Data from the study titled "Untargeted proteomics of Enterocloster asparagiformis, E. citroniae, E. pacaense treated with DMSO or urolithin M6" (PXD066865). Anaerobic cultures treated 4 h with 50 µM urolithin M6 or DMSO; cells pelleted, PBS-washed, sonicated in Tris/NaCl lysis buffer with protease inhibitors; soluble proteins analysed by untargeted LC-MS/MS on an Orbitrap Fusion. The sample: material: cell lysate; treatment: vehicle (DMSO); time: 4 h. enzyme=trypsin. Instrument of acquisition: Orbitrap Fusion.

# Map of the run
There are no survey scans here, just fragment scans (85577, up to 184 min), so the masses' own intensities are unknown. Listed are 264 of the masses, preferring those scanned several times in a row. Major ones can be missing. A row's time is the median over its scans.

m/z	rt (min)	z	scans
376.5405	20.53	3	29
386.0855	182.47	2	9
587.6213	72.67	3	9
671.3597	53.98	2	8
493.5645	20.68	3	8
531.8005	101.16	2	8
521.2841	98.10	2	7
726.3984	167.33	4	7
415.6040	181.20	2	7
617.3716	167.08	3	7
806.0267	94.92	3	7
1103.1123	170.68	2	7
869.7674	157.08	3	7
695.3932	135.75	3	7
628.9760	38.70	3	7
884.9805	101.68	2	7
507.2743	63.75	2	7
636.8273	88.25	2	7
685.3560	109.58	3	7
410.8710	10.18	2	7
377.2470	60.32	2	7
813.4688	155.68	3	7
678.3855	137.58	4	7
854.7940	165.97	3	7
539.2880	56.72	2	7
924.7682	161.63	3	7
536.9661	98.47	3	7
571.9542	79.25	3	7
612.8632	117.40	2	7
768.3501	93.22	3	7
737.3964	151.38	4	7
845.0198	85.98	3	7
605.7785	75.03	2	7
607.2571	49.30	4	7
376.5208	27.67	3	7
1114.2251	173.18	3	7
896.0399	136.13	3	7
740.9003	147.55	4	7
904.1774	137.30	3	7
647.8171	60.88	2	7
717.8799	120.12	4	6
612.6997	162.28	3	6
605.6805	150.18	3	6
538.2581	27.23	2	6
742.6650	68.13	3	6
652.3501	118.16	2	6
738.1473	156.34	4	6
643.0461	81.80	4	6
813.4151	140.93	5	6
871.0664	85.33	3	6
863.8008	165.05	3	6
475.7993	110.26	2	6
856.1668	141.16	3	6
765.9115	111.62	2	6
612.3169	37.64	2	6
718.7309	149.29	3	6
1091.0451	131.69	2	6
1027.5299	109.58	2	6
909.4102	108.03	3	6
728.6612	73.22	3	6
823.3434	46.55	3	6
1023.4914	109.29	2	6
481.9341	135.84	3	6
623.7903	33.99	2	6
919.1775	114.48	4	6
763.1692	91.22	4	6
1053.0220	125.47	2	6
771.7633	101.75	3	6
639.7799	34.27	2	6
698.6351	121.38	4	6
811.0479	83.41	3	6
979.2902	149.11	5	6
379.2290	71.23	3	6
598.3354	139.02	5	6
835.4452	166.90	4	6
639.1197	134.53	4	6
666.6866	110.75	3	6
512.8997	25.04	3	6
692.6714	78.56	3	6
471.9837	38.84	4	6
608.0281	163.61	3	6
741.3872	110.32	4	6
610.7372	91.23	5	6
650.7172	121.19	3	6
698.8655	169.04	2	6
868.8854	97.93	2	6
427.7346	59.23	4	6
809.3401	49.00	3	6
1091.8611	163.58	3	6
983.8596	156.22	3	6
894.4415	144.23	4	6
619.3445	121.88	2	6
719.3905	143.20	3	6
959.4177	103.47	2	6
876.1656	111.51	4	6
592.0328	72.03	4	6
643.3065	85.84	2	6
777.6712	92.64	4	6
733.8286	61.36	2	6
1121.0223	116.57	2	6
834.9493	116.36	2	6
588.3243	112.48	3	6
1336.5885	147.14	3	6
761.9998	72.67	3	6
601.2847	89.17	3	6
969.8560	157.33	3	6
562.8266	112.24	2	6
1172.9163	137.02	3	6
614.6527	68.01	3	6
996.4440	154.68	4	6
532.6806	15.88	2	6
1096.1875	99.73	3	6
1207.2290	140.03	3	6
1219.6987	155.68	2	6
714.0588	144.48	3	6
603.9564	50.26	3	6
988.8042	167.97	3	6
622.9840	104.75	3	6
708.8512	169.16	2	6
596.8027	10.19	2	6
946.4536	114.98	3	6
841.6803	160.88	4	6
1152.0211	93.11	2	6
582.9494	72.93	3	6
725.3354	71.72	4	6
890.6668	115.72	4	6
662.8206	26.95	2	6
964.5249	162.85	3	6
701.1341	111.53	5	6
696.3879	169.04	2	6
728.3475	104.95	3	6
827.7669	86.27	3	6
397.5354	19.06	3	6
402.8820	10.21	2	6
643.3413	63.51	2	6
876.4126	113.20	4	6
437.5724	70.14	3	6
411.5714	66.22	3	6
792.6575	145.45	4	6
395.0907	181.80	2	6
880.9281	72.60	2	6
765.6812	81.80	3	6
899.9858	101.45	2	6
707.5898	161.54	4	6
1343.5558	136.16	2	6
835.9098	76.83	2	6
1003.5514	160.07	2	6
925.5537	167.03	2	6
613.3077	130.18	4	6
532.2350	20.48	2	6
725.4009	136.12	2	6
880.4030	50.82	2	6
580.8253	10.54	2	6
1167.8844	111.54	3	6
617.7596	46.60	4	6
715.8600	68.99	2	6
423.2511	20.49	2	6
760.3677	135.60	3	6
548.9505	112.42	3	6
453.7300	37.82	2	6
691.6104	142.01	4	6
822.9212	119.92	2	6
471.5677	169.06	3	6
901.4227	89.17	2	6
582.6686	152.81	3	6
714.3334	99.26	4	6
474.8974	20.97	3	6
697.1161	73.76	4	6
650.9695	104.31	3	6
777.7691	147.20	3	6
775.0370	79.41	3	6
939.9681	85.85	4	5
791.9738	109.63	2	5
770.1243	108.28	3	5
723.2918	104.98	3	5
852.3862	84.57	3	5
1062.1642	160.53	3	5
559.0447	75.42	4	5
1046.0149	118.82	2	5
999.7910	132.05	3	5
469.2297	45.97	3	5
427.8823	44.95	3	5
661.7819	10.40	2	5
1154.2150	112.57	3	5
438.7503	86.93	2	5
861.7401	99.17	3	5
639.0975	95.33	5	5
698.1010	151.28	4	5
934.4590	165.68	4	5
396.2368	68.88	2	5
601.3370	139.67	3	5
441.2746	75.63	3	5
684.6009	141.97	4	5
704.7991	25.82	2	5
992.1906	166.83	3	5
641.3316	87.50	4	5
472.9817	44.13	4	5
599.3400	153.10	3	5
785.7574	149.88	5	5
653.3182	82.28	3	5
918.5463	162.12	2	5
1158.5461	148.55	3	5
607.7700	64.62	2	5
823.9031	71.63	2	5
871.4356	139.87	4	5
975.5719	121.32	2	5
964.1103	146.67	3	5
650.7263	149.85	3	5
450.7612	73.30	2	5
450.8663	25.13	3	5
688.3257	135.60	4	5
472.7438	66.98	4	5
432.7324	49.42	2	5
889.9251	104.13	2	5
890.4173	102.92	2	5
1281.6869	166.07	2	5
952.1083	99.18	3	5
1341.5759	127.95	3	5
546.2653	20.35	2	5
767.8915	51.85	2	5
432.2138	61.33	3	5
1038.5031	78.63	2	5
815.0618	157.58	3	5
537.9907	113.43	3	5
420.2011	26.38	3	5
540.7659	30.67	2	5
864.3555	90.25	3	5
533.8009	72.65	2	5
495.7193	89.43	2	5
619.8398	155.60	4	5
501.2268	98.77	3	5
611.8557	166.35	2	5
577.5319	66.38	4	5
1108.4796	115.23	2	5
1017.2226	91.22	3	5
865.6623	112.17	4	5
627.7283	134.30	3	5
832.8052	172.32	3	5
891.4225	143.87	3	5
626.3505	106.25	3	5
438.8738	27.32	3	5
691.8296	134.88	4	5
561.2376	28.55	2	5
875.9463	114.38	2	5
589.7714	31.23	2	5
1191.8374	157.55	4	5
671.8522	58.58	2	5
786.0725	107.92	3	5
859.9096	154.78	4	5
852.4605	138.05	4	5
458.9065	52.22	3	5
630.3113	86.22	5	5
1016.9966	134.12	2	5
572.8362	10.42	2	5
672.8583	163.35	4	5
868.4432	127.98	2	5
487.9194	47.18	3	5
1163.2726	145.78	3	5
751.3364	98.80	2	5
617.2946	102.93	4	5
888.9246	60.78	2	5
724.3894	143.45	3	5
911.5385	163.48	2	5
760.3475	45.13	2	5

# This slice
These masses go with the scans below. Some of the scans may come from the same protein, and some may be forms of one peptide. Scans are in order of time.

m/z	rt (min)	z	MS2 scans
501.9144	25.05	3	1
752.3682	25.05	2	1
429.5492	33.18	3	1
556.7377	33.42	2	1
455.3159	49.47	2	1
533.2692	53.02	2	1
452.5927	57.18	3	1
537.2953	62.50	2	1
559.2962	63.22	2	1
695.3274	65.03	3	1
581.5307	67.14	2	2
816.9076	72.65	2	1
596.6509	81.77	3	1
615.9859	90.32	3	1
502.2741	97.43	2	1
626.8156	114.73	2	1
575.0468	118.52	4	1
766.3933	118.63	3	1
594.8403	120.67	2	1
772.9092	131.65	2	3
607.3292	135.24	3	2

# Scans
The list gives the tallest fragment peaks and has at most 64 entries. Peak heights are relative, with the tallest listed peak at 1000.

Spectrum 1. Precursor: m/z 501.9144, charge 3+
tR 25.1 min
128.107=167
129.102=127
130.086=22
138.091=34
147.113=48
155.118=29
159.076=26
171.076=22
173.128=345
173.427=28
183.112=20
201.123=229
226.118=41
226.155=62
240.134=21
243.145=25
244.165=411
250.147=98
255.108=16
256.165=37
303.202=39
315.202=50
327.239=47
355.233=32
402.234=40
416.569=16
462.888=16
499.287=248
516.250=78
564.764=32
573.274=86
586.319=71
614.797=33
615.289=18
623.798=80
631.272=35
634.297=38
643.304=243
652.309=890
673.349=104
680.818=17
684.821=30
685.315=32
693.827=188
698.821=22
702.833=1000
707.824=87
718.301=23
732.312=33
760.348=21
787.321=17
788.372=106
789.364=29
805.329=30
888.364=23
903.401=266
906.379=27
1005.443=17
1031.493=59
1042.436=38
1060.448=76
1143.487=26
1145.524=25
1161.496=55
Putative peptide: VTGTNKDDSSPSAPK
Match confidence: confident, 99%
Protein: Protein translocase subunit SecA (secA, C0CVC8, [Clostridium] asparagiforme)
Identified fragments: 129.102: y_1-H2O, 130.086: y_1-NH3, 147.113: y_1, 159.076: int. TG, 173.128: a_2, 183.112: b_2-H2O, 201.123: b_2, 226.155: y_2-H2O, 240.134: b_3-H2O, 243.145: int. NK, 244.165: y_2, 250.147: y_5++, 315.202: y_3, 402.234: y_4, 499.287: y_5, 516.250: y_10++, 564.764: y_11-NH3++, 573.274: y_11++, 586.319: y_6, 614.797: y_12-H2O++, 615.289: y_12-NH3++, 623.798: y_12++, 643.304: y_13-H2O++, 652.309: y_13++, 673.349: y_7, 693.827: y_14-H2O++, 702.833: y_14++, 788.372: y_8, 903.401: y_9, 1005.443: b_10, 1031.493: y_10

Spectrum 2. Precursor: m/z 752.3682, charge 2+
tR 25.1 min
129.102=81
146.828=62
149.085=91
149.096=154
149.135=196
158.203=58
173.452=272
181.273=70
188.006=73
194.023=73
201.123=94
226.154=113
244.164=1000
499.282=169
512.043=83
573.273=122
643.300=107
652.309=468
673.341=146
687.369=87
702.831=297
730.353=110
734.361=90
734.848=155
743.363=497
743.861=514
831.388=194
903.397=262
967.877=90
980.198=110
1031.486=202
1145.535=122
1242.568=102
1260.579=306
Same neutral mass as scan 1, at another charge and at about the same time. The peaks in common include scan 1's y_2, y_5, y_7, y_9, y_10, y_11++, y_13++ and y_14++.
Putative peptide: VTGTNKDDSSPSAPK
Match confidence: confident, 99%
Protein: Protein translocase subunit SecA (secA, C0CVC8, [Clostridium] asparagiforme)
Identified fragments: 129.102: y_1-H2O, 201.123: b_2, 226.154: y_2-H2O, 244.164: y_2, 499.282: y_5, 573.273: y_11++, 643.300: y_13-H2O++, 652.309: y_13++, 673.341: y_7, 702.831: y_14++, 743.363: prec-H2O++, 743.861: prec-NH3++, 831.388: b_8, 903.397: y_9, 1031.486: y_10, 1145.535: y_11, 1242.568: b_13-H2O, 1260.579: b_13

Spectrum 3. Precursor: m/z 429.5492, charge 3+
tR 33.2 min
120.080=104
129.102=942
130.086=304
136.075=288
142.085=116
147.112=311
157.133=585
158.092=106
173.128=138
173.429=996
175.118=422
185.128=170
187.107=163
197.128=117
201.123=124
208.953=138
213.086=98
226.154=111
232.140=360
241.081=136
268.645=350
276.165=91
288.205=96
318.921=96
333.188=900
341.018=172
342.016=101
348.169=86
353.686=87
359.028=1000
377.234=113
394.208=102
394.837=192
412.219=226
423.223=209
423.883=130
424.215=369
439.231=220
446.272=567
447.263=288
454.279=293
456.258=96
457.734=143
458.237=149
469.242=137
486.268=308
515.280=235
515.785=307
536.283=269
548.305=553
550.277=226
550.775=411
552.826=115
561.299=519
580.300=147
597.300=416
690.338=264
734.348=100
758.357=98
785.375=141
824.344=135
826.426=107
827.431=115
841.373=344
Putative peptide: KPAN[Deamidated]GQEDITGR
Match confidence: confident, 98%
Protein: M28 family peptidase (GPL26_04560, A0A3E2VTL2, Enterocloster citroniae)
Identified fragments: 158.092: y_1-NH3, 175.118: y_1, 226.154: b_2, 232.140: y_2, 333.188: y_3, 394.208: b_4-H2O, 412.219: b_4, 446.272: y_4, 469.242: b_5, 561.299: y_5, 597.300: b_6, 690.338: y_6, 824.344: b_8-NH3, 841.373: b_8

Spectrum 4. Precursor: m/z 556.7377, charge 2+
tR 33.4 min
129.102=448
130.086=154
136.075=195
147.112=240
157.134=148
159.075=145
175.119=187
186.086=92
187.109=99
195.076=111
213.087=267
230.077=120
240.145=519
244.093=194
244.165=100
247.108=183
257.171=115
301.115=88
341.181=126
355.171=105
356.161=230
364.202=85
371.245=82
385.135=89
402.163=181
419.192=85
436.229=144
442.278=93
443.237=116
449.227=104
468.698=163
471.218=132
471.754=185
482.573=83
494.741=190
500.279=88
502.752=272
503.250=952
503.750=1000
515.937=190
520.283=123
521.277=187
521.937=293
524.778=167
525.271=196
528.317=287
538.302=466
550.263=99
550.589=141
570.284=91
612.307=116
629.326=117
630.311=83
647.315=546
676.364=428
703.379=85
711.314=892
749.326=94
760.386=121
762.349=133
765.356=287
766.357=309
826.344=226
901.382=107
Putative peptide: TGQDPEYM[Oxidation]R
Match confidence: tentative, 60%
Could also be: something else (tentative, 40%)
Protein: M28 family peptidase (GPL26_04560, A0A3E2VTL2, Enterocloster citroniae), if the peptide is right
Identified fragments: 136.075: imm(Y), 159.075: b_2, 175.119: y_1, 356.161: y_5++, 385.135: b_4-NH3, 402.163: b_4, 468.698: y_7-H2O++, 550.263: y_4-CH4SO, 647.315: y_5-CH4SO, 711.314: y_5, 826.344: y_6

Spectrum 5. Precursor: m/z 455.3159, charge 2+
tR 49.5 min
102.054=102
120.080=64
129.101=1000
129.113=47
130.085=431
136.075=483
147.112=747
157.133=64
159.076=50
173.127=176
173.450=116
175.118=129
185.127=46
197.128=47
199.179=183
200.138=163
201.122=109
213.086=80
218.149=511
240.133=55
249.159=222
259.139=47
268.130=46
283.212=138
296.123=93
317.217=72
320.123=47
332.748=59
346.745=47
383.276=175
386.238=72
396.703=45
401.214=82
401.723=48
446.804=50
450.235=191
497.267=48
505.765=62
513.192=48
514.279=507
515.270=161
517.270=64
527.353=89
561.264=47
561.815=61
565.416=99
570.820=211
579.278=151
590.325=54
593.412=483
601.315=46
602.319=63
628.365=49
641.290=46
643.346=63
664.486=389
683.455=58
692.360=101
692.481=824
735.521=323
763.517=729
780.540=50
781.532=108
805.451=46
Putative peptide: LIRPIVAK
Match confidence: confident, 99%
Protein: Protein translocase subunit SecA (secA, C0CVC8, [Clostridium] asparagiforme)
Identified fragments: 129.101: y_1-H2O, 129.113: imm(R), 130.085: y_1-NH3, 147.112: y_1, 199.179: a_2, 200.138: y_2-H2O, 201.122: y_2-NH3, 218.149: y_2, 317.217: y_3, 346.745: b_6++, 383.276: b_3, 446.804: prec-NH3++, 527.353: y_5, 565.416: a_5, 593.412: b_5, 664.486: a_6, 683.455: y_6, 692.481: b_6, 735.521: a_7, 763.517: b_7
Probable co-eluting peptide: NEKPDANDKIIEGM[Oxidation]VK [z=4] - 450.235: y_4, 579.278: y_5, 692.360: y_6, 805.451: y_7

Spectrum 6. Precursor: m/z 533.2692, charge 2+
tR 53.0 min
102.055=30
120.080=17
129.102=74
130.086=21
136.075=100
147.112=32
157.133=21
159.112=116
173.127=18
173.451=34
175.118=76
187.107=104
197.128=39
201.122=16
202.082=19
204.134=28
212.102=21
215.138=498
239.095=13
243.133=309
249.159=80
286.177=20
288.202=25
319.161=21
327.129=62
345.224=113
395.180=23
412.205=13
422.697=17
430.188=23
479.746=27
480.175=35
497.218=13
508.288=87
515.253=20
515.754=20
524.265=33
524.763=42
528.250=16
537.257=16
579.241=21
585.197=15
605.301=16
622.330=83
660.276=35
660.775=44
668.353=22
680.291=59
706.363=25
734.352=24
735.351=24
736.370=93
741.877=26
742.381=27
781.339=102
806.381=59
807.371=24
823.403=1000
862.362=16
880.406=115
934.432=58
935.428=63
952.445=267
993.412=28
Putative peptide: IESNNYGIR
Match confidence: confident, 99%
Protein: Protein translocase subunit SecA (secA, C0CVC8, [Clostridium] asparagiforme)
Identified fragments: 102.055: imm(E), 136.075: imm(Y), 175.118: y_1, 202.082: int. SN, 215.138: a_2, 243.133: b_2, 288.202: y_2, 345.224: y_3, 412.205: y_7++, 508.288: y_4, 524.265: prec-H2O++, 524.763: prec-H2O++ isotope, 605.301: y_5-NH3, 622.330: y_5, 736.370: y_6, 806.381: y_7-NH3, 823.403: y_7, 934.432: y_8-H2O, 935.428: y_8-H2O isotope, 952.445: y_8

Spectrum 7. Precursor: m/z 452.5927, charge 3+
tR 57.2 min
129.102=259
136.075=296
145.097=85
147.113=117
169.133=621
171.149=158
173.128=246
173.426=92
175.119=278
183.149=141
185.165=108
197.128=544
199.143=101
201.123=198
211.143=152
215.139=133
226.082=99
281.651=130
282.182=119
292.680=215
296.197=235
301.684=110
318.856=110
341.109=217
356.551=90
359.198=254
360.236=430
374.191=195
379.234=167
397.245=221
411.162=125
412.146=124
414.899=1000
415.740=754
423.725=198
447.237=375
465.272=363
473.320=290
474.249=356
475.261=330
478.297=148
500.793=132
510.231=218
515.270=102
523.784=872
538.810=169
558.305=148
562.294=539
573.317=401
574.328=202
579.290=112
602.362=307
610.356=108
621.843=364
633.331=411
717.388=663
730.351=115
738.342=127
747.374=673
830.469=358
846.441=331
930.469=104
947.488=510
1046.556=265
Putative peptide: IPVVTVNASDGKR
Match confidence: confident, 99%
Protein: M28 family peptidase (GPL26_04560, A0A3E2VTL2, Enterocloster citroniae)
Identified fragments: 175.119: y_1, 183.149: a_2, 211.143: b_2, 281.651: y_5++, 296.197: int. PVV, 360.236: y_3, 374.191: y_7++, 397.245: int. PVVT, 414.899: y_12+++, 423.725: y_8++, 474.249: y_9++, 475.261: y_4, 515.270: y_10-NH3++, 523.784: y_10++, 562.294: y_5, 573.317: y_11++, 610.356: int. PVVTVN, 621.843: y_12++, 633.331: y_6, 730.351: y_7-NH3, 747.374: y_7, 846.441: y_8, 930.469: y_9-NH3, 947.488: y_9, 1046.556: y_10

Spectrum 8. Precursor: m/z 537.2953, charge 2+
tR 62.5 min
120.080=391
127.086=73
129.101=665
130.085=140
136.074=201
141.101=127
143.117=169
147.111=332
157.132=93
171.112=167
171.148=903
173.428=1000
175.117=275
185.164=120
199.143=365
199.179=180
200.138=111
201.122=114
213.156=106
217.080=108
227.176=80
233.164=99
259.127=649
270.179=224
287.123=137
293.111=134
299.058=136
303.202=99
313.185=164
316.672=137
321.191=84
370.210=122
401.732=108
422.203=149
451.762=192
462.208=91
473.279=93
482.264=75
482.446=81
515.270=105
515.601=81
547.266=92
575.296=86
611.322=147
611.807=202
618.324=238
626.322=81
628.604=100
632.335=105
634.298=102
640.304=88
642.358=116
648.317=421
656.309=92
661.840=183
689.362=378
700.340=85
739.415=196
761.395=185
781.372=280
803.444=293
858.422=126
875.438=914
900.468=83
Putative peptide: VVNLTEDGVK
Match confidence: confident, 99%
Protein: Protein translocase subunit SecA (secA, C0CVC8, [Clostridium] asparagiforme)
Identified fragments: 129.101: y_1-H2O, 130.085: y_1-NH3, 147.111: y_1, 171.148: a_2, 199.143: b_2, 303.202: y_3, 313.185: b_3, 547.266: y_5, 648.317: y_6, 761.395: y_7, 858.422: y_8-NH3, 875.438: y_8

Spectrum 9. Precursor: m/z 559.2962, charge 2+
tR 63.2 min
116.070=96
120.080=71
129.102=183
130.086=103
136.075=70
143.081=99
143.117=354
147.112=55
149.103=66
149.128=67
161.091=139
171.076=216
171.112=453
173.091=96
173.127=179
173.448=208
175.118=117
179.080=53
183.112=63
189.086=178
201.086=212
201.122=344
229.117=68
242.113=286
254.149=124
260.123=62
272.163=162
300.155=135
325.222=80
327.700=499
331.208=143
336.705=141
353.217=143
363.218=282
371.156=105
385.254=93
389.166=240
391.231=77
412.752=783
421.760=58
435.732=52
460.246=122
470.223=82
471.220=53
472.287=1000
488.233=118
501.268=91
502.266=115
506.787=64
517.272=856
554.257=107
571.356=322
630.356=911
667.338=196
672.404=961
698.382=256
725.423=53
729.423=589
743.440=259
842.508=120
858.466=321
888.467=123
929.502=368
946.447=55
Putative peptide: STAEVLGEGVR
Match confidence: confident, 99%
Protein: Dihydroxyacetone kinase-like protein (ABID13_002558, A0ABV2FY02, Enterocloster citroniae)
Identified fragments: 161.091: a_2, 171.076: b_2-H2O, 175.118: y_1, 189.086: b_2, 242.113: b_3-H2O, 260.123: b_3, 300.155: int. AEV, 331.208: y_3, 371.156: b_4-H2O, 389.166: b_4, 460.246: y_4, 470.223: b_5-H2O, 488.233: b_5, 517.272: y_5, 630.356: y_6, 729.423: y_7, 858.466: y_8, 929.502: y_9

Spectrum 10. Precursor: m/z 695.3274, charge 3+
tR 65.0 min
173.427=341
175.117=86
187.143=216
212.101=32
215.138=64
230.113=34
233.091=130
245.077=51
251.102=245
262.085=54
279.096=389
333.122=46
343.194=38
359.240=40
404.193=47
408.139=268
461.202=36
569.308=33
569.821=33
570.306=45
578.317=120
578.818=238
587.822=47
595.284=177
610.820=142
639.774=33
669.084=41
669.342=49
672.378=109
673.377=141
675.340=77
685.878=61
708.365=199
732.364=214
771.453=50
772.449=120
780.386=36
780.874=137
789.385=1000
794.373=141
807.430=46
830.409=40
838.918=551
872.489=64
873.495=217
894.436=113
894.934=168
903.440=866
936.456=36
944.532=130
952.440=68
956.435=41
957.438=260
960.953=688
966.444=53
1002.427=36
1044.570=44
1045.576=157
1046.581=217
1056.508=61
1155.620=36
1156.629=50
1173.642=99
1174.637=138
Putative peptide: YDEVNNEQREVIYQER
Match confidence: confident, 99%
Protein: Protein translocase subunit SecA (secA, C0CVC8, [Clostridium] asparagiforme)
Identified fragments: 175.117: y_1, 245.077: int. DE, 251.102: a_2, 279.096: b_2, 408.139: b_3, 595.284: y_4, 610.820: y_9++, 675.340: y_10++, 708.365: y_5, 732.364: y_11++, 780.386: y_12-H2O++, 780.874: y_12-NH3++, 789.385: y_12++, 807.430: y_6, 830.409: y_13-NH3++, 838.918: y_13++, 894.436: y_14-H2O++, 894.934: y_14-NH3++, 903.440: y_14++, 952.440: y_15-NH3++, 960.953: y_15++
Probable co-eluting peptide: TIQTATVNAQIAR [z=2] - 215.138: b_2, 343.194: b_3, 359.240: y_3, 672.378: y_6, 872.489: y_8, 1044.570: y_10

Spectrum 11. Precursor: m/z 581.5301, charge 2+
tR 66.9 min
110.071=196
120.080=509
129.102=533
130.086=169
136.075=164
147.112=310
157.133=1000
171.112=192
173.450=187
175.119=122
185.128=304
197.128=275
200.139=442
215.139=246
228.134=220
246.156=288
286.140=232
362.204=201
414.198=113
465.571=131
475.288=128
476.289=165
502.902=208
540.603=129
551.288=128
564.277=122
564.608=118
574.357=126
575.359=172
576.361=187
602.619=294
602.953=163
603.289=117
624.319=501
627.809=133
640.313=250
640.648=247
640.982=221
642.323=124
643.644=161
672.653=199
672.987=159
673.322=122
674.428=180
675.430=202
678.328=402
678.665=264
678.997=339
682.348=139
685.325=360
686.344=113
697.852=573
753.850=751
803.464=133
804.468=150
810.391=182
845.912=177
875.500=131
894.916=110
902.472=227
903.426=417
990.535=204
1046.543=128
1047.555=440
Putative peptide: not identified

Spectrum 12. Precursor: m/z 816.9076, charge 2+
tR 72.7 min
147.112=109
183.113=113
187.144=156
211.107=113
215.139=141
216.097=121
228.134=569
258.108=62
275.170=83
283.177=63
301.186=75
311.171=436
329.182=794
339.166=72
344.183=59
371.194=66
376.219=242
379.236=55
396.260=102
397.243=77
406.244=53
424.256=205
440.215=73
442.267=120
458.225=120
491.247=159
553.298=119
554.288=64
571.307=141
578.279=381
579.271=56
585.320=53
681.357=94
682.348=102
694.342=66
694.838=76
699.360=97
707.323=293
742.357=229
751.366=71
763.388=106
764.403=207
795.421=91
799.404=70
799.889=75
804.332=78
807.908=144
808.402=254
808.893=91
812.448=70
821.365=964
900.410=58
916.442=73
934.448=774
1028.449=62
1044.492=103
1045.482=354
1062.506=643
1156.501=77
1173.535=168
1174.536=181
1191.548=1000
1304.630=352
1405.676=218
Putative peptide: LNTLEQLNESDTQK
Match confidence: confident, 99%
Protein: M28 family peptidase (GPL26_04560, A0A3E2VTL2, Enterocloster citroniae)
Identified fragments: 147.112: y_1, 187.144: int. TL-CO, 211.107: b_2-NH3, 215.139: int. TL, 216.097: int. NT, 228.134: b_2, 258.108: int. EQ, 275.170: y_2, 301.186: a_3, 311.171: b_3-H2O, 329.182: b_3, 344.183: int. TLE, 371.194: int. LEQ, 376.219: y_3, 424.256: b_4-H2O, 442.267: b_4, 458.225: int. NTLE, 491.247: y_4, 553.298: b_5-H2O, 554.288: b_5-NH3, 571.307: b_5, 578.279: y_5, 681.357: b_6-H2O, 682.348: b_6-NH3, 694.342: y_12-H2O++, 694.838: y_12-NH3++, 699.360: b_6, 707.323: y_6, 751.366: y_13-H2O++, 795.421: b_7-NH3, 804.332: y_7-NH3, 807.908: prec-H2O++, 808.402: prec-NH3++, 812.448: b_7, 821.365: y_7, 916.442: y_8-H2O, 934.448: y_8, 1044.492: y_9-H2O, 1045.482: y_9-NH3, 1062.506: y_9, 1173.535: y_10-H2O, 1174.536: y_10-NH3, 1191.548: y_10, 1304.630: y_11, 1405.676: y_12

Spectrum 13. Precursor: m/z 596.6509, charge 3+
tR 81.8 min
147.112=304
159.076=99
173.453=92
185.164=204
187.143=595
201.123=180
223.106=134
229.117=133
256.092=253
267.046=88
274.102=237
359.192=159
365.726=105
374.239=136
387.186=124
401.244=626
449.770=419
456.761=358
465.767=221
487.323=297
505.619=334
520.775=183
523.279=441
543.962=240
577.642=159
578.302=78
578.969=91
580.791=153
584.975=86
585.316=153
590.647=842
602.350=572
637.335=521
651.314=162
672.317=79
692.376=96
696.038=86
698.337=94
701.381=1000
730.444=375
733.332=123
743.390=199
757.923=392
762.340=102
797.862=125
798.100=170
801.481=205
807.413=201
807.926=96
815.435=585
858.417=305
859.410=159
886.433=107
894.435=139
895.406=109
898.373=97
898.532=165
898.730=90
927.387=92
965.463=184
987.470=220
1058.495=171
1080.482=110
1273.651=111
Putative peptide: GTDIKLDDEAKDLGGLK
Match confidence: confident, 99%
Protein: Protein translocase subunit SecA (secA, C0CVC8, [Clostridium] asparagiforme)
Identified fragments: 147.112: y_1, 159.076: b_2, 201.123: int. DI-CO, 229.117: int. DI, 256.092: b_3-H2O, 274.102: b_3, 359.192: a_4, 365.726: y_7++, 374.239: y_4, 387.186: b_4, 401.244: y_8++, 456.761: y_9-H2O++, 465.767: y_9++, 487.323: y_5, 505.619: y_14+++, 523.279: y_10++, 543.962: y_15+++, 577.642: y_16+++, 580.791: y_11++, 590.647: prec-H2O+++, 602.350: y_6, 637.335: y_12++, 651.314: b_12++, 692.376: y_13-H2O++, 701.381: y_13++, 730.444: y_7, 743.390: b_7, 757.923: y_14++, 801.481: y_8, 815.435: y_15++, 858.417: b_8, 1058.495: b_10, 1273.651: y_12

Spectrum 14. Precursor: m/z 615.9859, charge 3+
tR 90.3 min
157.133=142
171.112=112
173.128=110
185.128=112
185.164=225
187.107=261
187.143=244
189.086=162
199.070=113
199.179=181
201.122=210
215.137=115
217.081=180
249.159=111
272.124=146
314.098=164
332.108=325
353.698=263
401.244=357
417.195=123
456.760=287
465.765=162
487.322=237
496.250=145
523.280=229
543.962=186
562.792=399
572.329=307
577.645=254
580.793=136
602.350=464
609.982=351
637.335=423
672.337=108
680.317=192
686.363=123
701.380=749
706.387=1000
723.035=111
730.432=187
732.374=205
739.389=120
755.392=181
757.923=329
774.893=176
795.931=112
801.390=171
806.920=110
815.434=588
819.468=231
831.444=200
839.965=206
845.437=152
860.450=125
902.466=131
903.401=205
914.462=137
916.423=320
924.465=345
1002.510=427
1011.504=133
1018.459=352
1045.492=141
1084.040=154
Putative peptide: none found

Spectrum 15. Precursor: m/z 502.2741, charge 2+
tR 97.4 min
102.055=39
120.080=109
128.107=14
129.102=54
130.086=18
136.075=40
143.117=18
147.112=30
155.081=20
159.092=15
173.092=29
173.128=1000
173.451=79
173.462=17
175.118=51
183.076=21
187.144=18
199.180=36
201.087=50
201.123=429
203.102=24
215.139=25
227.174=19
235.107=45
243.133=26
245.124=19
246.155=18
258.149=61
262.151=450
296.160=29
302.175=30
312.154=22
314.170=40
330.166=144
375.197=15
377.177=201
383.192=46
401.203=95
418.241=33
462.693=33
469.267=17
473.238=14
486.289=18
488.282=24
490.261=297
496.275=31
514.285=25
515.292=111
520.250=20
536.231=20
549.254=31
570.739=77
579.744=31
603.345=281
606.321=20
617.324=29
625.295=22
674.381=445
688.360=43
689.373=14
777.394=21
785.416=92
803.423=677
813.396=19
Putative peptide: SLEALLDSR
Match confidence: confident, 99%
Protein: Threonine synthase (thrC, A0ABV1D4H1, Enterocloster hominis)
Identified fragments: 102.055: imm(E), 173.092: int. EA-CO, 173.128: a_2, 175.118: y_1, 183.076: int. EA-H2O, 199.180: int. LL-CO, 201.087: int. EA, 201.123: b_2, 215.139: int. LE-CO, 227.174: int. LL, 243.133: int. LE, 245.124: y_2-NH3, 262.151: y_2, 296.160: int. LEA-H2O, 302.175: y_5++, 312.154: b_3-H2O, 314.170: int. LEA, 330.166: b_3, 377.177: y_3, 383.192: b_4-H2O, 401.203: b_4, 473.238: y_4-NH3, 486.289: a_5, 490.261: y_4, 496.275: b_5-H2O, 514.285: b_5, 603.345: y_5, 674.381: y_6, 785.416: y_7-H2O, 803.423: y_7

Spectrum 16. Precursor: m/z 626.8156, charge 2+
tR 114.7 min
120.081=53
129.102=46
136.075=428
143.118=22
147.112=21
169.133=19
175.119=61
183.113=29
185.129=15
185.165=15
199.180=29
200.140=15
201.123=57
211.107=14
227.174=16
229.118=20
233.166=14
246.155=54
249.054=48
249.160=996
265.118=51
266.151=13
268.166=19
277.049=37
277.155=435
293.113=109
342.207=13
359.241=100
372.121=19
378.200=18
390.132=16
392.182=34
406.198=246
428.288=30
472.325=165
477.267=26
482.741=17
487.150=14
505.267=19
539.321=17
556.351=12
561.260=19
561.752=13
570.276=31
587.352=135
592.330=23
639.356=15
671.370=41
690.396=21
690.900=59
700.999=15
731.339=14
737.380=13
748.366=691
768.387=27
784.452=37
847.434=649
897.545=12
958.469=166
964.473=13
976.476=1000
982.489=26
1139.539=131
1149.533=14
Putative peptide: LYEVC[+58.0055]DILAR
Match confidence: fairly confident, 90%
Protein: Protein translocase subunit SecA (secA, C0CVC8, [Clostridium] asparagiforme)
Identified fragments: 136.075: imm(Y), 175.119: y_1, 185.129: int. LA, 199.180: int. IL-CO, 201.123: int. EV-CO, 211.107: int. EV-H2O, 227.174: int. IL, 229.118: int. EV, 246.155: y_2, 249.054: int. C[+58.0055]D-CO, 249.160: a_2, 265.118: int. YE-CO, 277.049: int. C[+58.0055]D, 277.155: b_2, 293.113: int. YE, 359.241: y_3, 372.121: int. EVC[+58.0055]-H2O, 378.200: a_3, 390.132: int. EVC[+58.0055], 392.182: int. YEV, 406.198: b_3, 472.325: y_4, 505.267: b_4, 570.276: y_9++, 587.352: y_5, 731.339: y_6-NH3, 748.366: y_6, 847.434: y_7, 958.469: y_8-H2O, 976.476: y_8, 1139.539: y_9
Probable co-eluting peptide: KVTFYEVDLLDQPALK [z=3] - 147.112: y_1, 428.288: y_4, 671.370: y_6, 784.452: y_7, 897.545: y_8, 982.489: b_8

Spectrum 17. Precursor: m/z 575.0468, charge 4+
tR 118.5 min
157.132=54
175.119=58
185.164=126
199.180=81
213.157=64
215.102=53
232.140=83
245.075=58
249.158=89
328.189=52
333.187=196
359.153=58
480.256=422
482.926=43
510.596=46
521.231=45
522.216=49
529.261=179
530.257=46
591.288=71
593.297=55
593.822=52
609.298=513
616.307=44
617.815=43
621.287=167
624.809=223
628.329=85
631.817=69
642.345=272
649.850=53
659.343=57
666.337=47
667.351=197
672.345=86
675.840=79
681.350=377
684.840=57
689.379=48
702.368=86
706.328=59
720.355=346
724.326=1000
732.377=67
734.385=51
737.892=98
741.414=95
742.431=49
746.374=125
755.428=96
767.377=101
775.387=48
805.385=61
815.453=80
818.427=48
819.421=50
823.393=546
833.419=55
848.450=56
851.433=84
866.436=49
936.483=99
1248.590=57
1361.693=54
Putative peptide: DKDYVVKDGEVLIVDEFTGR
Match confidence: confident, 99%
Protein: Protein translocase subunit SecA (secA, C0CVC8, [Clostridium] asparagiforme)
Identified fragments: 175.119: y_1, 215.102: int. VD, 232.140: y_2, 245.075: int. DE, 328.189: int. IVD, 333.187: y_3, 359.153: b_3, 480.256: y_4, 522.216: b_4, 591.288: y_5-H2O, 593.297: a_5, 609.298: y_5, 621.287: b_5, 624.809: b_11++, 659.343: y_12-NH3++, 672.345: b_12-H2O++, 681.350: b_12++, 720.355: b_6, 724.326: y_6, 737.892: b_13++, 805.385: y_7-H2O, 823.393: y_7, 848.450: b_7, 936.483: y_8, 1361.693: b_12

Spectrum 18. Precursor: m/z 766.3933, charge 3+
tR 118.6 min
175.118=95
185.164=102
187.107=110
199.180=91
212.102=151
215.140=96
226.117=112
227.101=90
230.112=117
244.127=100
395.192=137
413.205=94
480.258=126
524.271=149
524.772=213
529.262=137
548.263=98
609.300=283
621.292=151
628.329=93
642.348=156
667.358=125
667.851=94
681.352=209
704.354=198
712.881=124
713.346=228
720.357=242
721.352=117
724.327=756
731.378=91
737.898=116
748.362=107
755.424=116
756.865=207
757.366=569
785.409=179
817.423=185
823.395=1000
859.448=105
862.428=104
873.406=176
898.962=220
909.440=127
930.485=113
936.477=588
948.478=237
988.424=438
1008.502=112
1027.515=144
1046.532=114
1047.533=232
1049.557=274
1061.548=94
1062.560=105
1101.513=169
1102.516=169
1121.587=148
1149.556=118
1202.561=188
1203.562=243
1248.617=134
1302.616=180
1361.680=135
The same neutral mass as scan 17, at another charge and at about the same time. Shared peaks include scan 17's b_12++, b_13++, y_1, y_4, y_5, y_6, y_7 and y_8.
Putative peptide: DKDYVVKDGEVLIVDEFTGR
Match confidence: confident, 99%
Protein: Protein translocase subunit SecA (secA, C0CVC8, [Clostridium] asparagiforme)
Identified fragments: 175.118: y_1, 226.117: b_2-H2O, 227.101: b_2-NH3, 244.127: b_2, 480.258: y_4, 609.300: y_5, 621.292: b_5, 667.851: y_12++, 681.352: b_12++, 720.357: b_6, 724.327: y_6, 737.898: b_13++, 823.395: y_7, 936.477: y_8, 1027.515: y_18++, 1049.557: y_9, 1149.556: b_10, 1248.617: b_11, 1361.680: b_12

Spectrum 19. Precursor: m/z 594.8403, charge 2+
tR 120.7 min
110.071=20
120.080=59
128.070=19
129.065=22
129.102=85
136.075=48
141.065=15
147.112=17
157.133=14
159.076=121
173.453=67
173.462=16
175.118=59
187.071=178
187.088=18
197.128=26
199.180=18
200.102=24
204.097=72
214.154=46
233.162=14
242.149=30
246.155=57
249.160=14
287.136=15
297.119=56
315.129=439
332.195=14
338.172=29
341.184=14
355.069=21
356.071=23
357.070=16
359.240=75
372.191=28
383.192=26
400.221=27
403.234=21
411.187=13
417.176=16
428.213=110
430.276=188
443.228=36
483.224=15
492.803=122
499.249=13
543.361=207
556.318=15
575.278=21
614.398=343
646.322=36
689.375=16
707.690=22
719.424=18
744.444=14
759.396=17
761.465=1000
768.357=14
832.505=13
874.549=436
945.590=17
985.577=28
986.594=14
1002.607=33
Putative peptide: DAQIFALAIAR
Match confidence: confident, 99%
Protein: M28 family peptidase (GPL26_04560, A0A3E2VTL2, Enterocloster citroniae)
Identified fragments: 120.080: imm(F), 159.076: a_2, 175.118: y_1, 187.071: b_2, 200.102: int. AQ, 214.154: int. QI-CO, 242.149: int. QI, 246.155: y_2, 287.136: a_3, 297.119: b_3-H2O, 315.129: b_3, 332.195: int. IFA, 359.240: y_3, 400.221: a_4, 403.234: int. FALA, 411.187: b_4-NH3, 428.213: b_4, 430.276: y_4, 543.361: y_5, 575.278: b_5, 614.398: y_6, 646.322: b_6, 744.444: y_7-NH3, 759.396: b_7, 761.465: y_7, 874.549: y_8, 985.577: y_9-NH3, 1002.607: y_9

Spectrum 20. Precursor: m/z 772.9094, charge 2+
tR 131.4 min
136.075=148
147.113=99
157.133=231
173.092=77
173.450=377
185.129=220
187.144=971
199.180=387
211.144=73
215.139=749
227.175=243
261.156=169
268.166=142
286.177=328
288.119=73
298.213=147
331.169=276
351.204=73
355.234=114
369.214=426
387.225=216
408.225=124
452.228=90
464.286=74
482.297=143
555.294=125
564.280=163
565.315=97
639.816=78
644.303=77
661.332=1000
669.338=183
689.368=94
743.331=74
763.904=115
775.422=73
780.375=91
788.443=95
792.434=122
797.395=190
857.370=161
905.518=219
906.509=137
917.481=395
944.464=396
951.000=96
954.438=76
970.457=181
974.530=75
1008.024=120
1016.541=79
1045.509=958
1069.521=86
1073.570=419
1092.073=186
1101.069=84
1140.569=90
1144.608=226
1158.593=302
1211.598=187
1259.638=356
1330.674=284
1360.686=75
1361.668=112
Putative peptide: TLATITFQNFFNK
Match confidence: confident, 99%
Protein: Protein translocase subunit SecA (secA, C0CVC8, [Clostridium] asparagiforme)
Identified fragments: 147.113: y_1, 157.133: int. LA-CO, 173.092: int. AT, 185.129: int. LA, 187.144: a_2, 215.139: b_2, 261.156: y_2, 268.166: b_3-H2O, 286.177: b_3, 369.214: b_4-H2O, 387.225: b_4, 408.225: y_3, 482.297: b_5-H2O, 555.294: y_4, 669.338: y_5, 763.904: prec-H2O++, 780.375: y_6-NH3, 797.395: y_6, 944.464: y_7, 1045.509: y_8, 1158.593: y_9, 1259.638: y_10, 1330.674: y_11

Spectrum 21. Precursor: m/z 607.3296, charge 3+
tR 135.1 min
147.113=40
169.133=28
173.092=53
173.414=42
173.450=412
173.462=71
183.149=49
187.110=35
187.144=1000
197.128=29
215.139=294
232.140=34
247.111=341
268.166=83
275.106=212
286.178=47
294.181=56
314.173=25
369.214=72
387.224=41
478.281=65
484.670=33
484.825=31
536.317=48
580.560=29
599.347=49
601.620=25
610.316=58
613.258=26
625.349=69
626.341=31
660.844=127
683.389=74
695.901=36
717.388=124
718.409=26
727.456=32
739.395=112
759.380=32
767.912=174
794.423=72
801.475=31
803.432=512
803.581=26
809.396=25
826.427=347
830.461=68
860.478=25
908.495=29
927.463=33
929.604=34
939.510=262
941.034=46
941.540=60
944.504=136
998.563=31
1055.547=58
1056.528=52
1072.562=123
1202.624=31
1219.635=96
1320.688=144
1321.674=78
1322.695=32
Compared with scan 20, the neutral mass is about 275.16 Da heavier. Recurring here: scan 20's b_2, b_3, b_4 and y_1. Moved by the same mass: scan 20's y_2 to 536.317 (y_4 here), y_3 to 683.389 (y_5 here), y_4 to 830.461 (y_6 here), y_5 to 944.504 (y_7 here), y_6 to 1072.562 (y_8 here).
Putative peptide: TLATITFQNFFNKFK
Match confidence: confident, 99%
Protein: Protein translocase subunit SecA (secA, C0CVC8, [Clostridium] asparagiforme)
Identified fragments: 147.113: y_1, 173.092: int. AT, 187.144: a_2, 197.128: b_2-H2O, 215.139: b_2, 268.166: b_3-H2O, 286.178: b_3, 294.181: y_2, 369.214: b_4-H2O, 387.224: b_4, 536.317: y_4, 610.316: y_9++, 660.844: y_10++, 683.389: y_5, 717.388: y_11++, 767.912: y_12++, 794.423: y_13-H2O++, 803.432: y_13++, 830.461: y_6, 927.463: y_7-NH3, 944.504: y_7, 1055.547: y_8-NH3, 1072.562: y_8, 1202.624: y_9-NH3, 1219.635: y_9, 1320.688: y_10

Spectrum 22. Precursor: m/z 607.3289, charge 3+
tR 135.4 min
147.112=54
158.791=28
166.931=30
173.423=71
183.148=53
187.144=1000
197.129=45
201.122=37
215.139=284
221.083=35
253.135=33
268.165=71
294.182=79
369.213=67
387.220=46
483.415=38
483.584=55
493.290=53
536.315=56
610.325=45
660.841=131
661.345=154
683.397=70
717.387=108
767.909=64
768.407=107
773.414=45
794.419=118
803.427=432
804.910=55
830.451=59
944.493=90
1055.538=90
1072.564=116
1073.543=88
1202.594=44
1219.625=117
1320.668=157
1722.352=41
Same precursor as scan 21 and at about the same time. Shared peaks include that scan's y_8, y_9, y_9++, y_10, y_10++, y_11++, y_12++ and y_13++.
Putative peptide: TLATITFQNFFNKFK
Match confidence: confident, 99%
Protein: Protein translocase subunit SecA (secA, C0CVC8, [Clostridium] asparagiforme)
Identified fragments: 147.112: y_1, 187.144: a_2, 197.129: b_2-H2O, 215.139: b_2, 268.165: b_3-H2O, 294.182: y_2, 369.213: b_4-H2O, 387.220: b_4, 536.315: y_4, 610.325: y_9++, 660.841: y_10++, 661.345: y_10++ isotope, 683.397: y_5, 717.387: y_11++, 767.909: y_12++, 768.407: y_12++ isotope, 794.419: y_13-H2O++, 803.427: y_13++, 830.451: y_6, 944.493: y_7, 1055.538: y_8-NH3, 1072.564: y_8, 1202.594: y_9-NH3, 1219.625: y_9, 1320.668: y_10

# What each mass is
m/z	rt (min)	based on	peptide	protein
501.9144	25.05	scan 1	VTGTNKDDSSPSAPK	secA
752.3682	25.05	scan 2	VTGTNKDDSSPSAPK	secA
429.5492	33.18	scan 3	KPAN[Deamidated]GQEDITGR	M28 family peptidase (A0A3E2VTL2)
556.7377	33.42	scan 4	TGQDPEYM[Oxidation]R (uncertain)	M28 family peptidase (A0A3E2VTL2), if the peptide is right
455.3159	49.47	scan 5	LIRPIVAK	secA
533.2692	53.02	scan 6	IESNNYGIR	secA
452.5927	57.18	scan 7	IPVVTVNASDGKR	M28 family peptidase (A0A3E2VTL2)
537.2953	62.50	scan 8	VVNLTEDGVK	secA
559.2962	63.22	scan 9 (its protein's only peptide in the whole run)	STAEVLGEGVR	Dihydroxyacetone kinase-like protein (A0ABV2FY02) (rests on one peptide)
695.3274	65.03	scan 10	YDEVNNEQREVIYQER	secA
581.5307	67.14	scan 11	unknown	-
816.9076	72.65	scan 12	LNTLEQLNESDTQK	M28 family peptidase (A0A3E2VTL2)
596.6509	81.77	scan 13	GTDIKLDDEAKDLGGLK	secA
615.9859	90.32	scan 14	unknown	-
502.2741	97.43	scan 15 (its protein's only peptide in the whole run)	SLEALLDSR	thrC (rests on one peptide)
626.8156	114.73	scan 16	LYEVC[+58.0055]DILAR	secA
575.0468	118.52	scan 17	DKDYVVKDGEVLIVDEFTGR	secA
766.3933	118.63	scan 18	DKDYVVKDGEVLIVDEFTGR	secA
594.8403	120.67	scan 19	DAQIFALAIAR	M28 family peptidase (A0A3E2VTL2)
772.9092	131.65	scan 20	TLATITFQNFFNK	secA
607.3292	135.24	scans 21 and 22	TLATITFQNFFNKFK	secA

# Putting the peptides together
- Scans 1, 2, 5, 6, 8, 10, 13, 16, 17, 18, 20, 21 and 22: 10 peptides of Protein translocase subunit SecA (secA, C0CVC8, [Clostridium] asparagiforme). These scans cover residues 18-25, 233-242, 278-287, 323-342, 371-385, 510-526, 605-613, 619-634 and 813-827 of its 856 residues.
- Scans 3, 7, 12 and 19: 4 peptides of M28 family peptidase (GPL26_04560, A0A3E2VTL2, Enterocloster citroniae). These scans cover residues 109-120, 176-188, 408-418 and 477-490 of its 577 residues. Scan 4 may belong here too.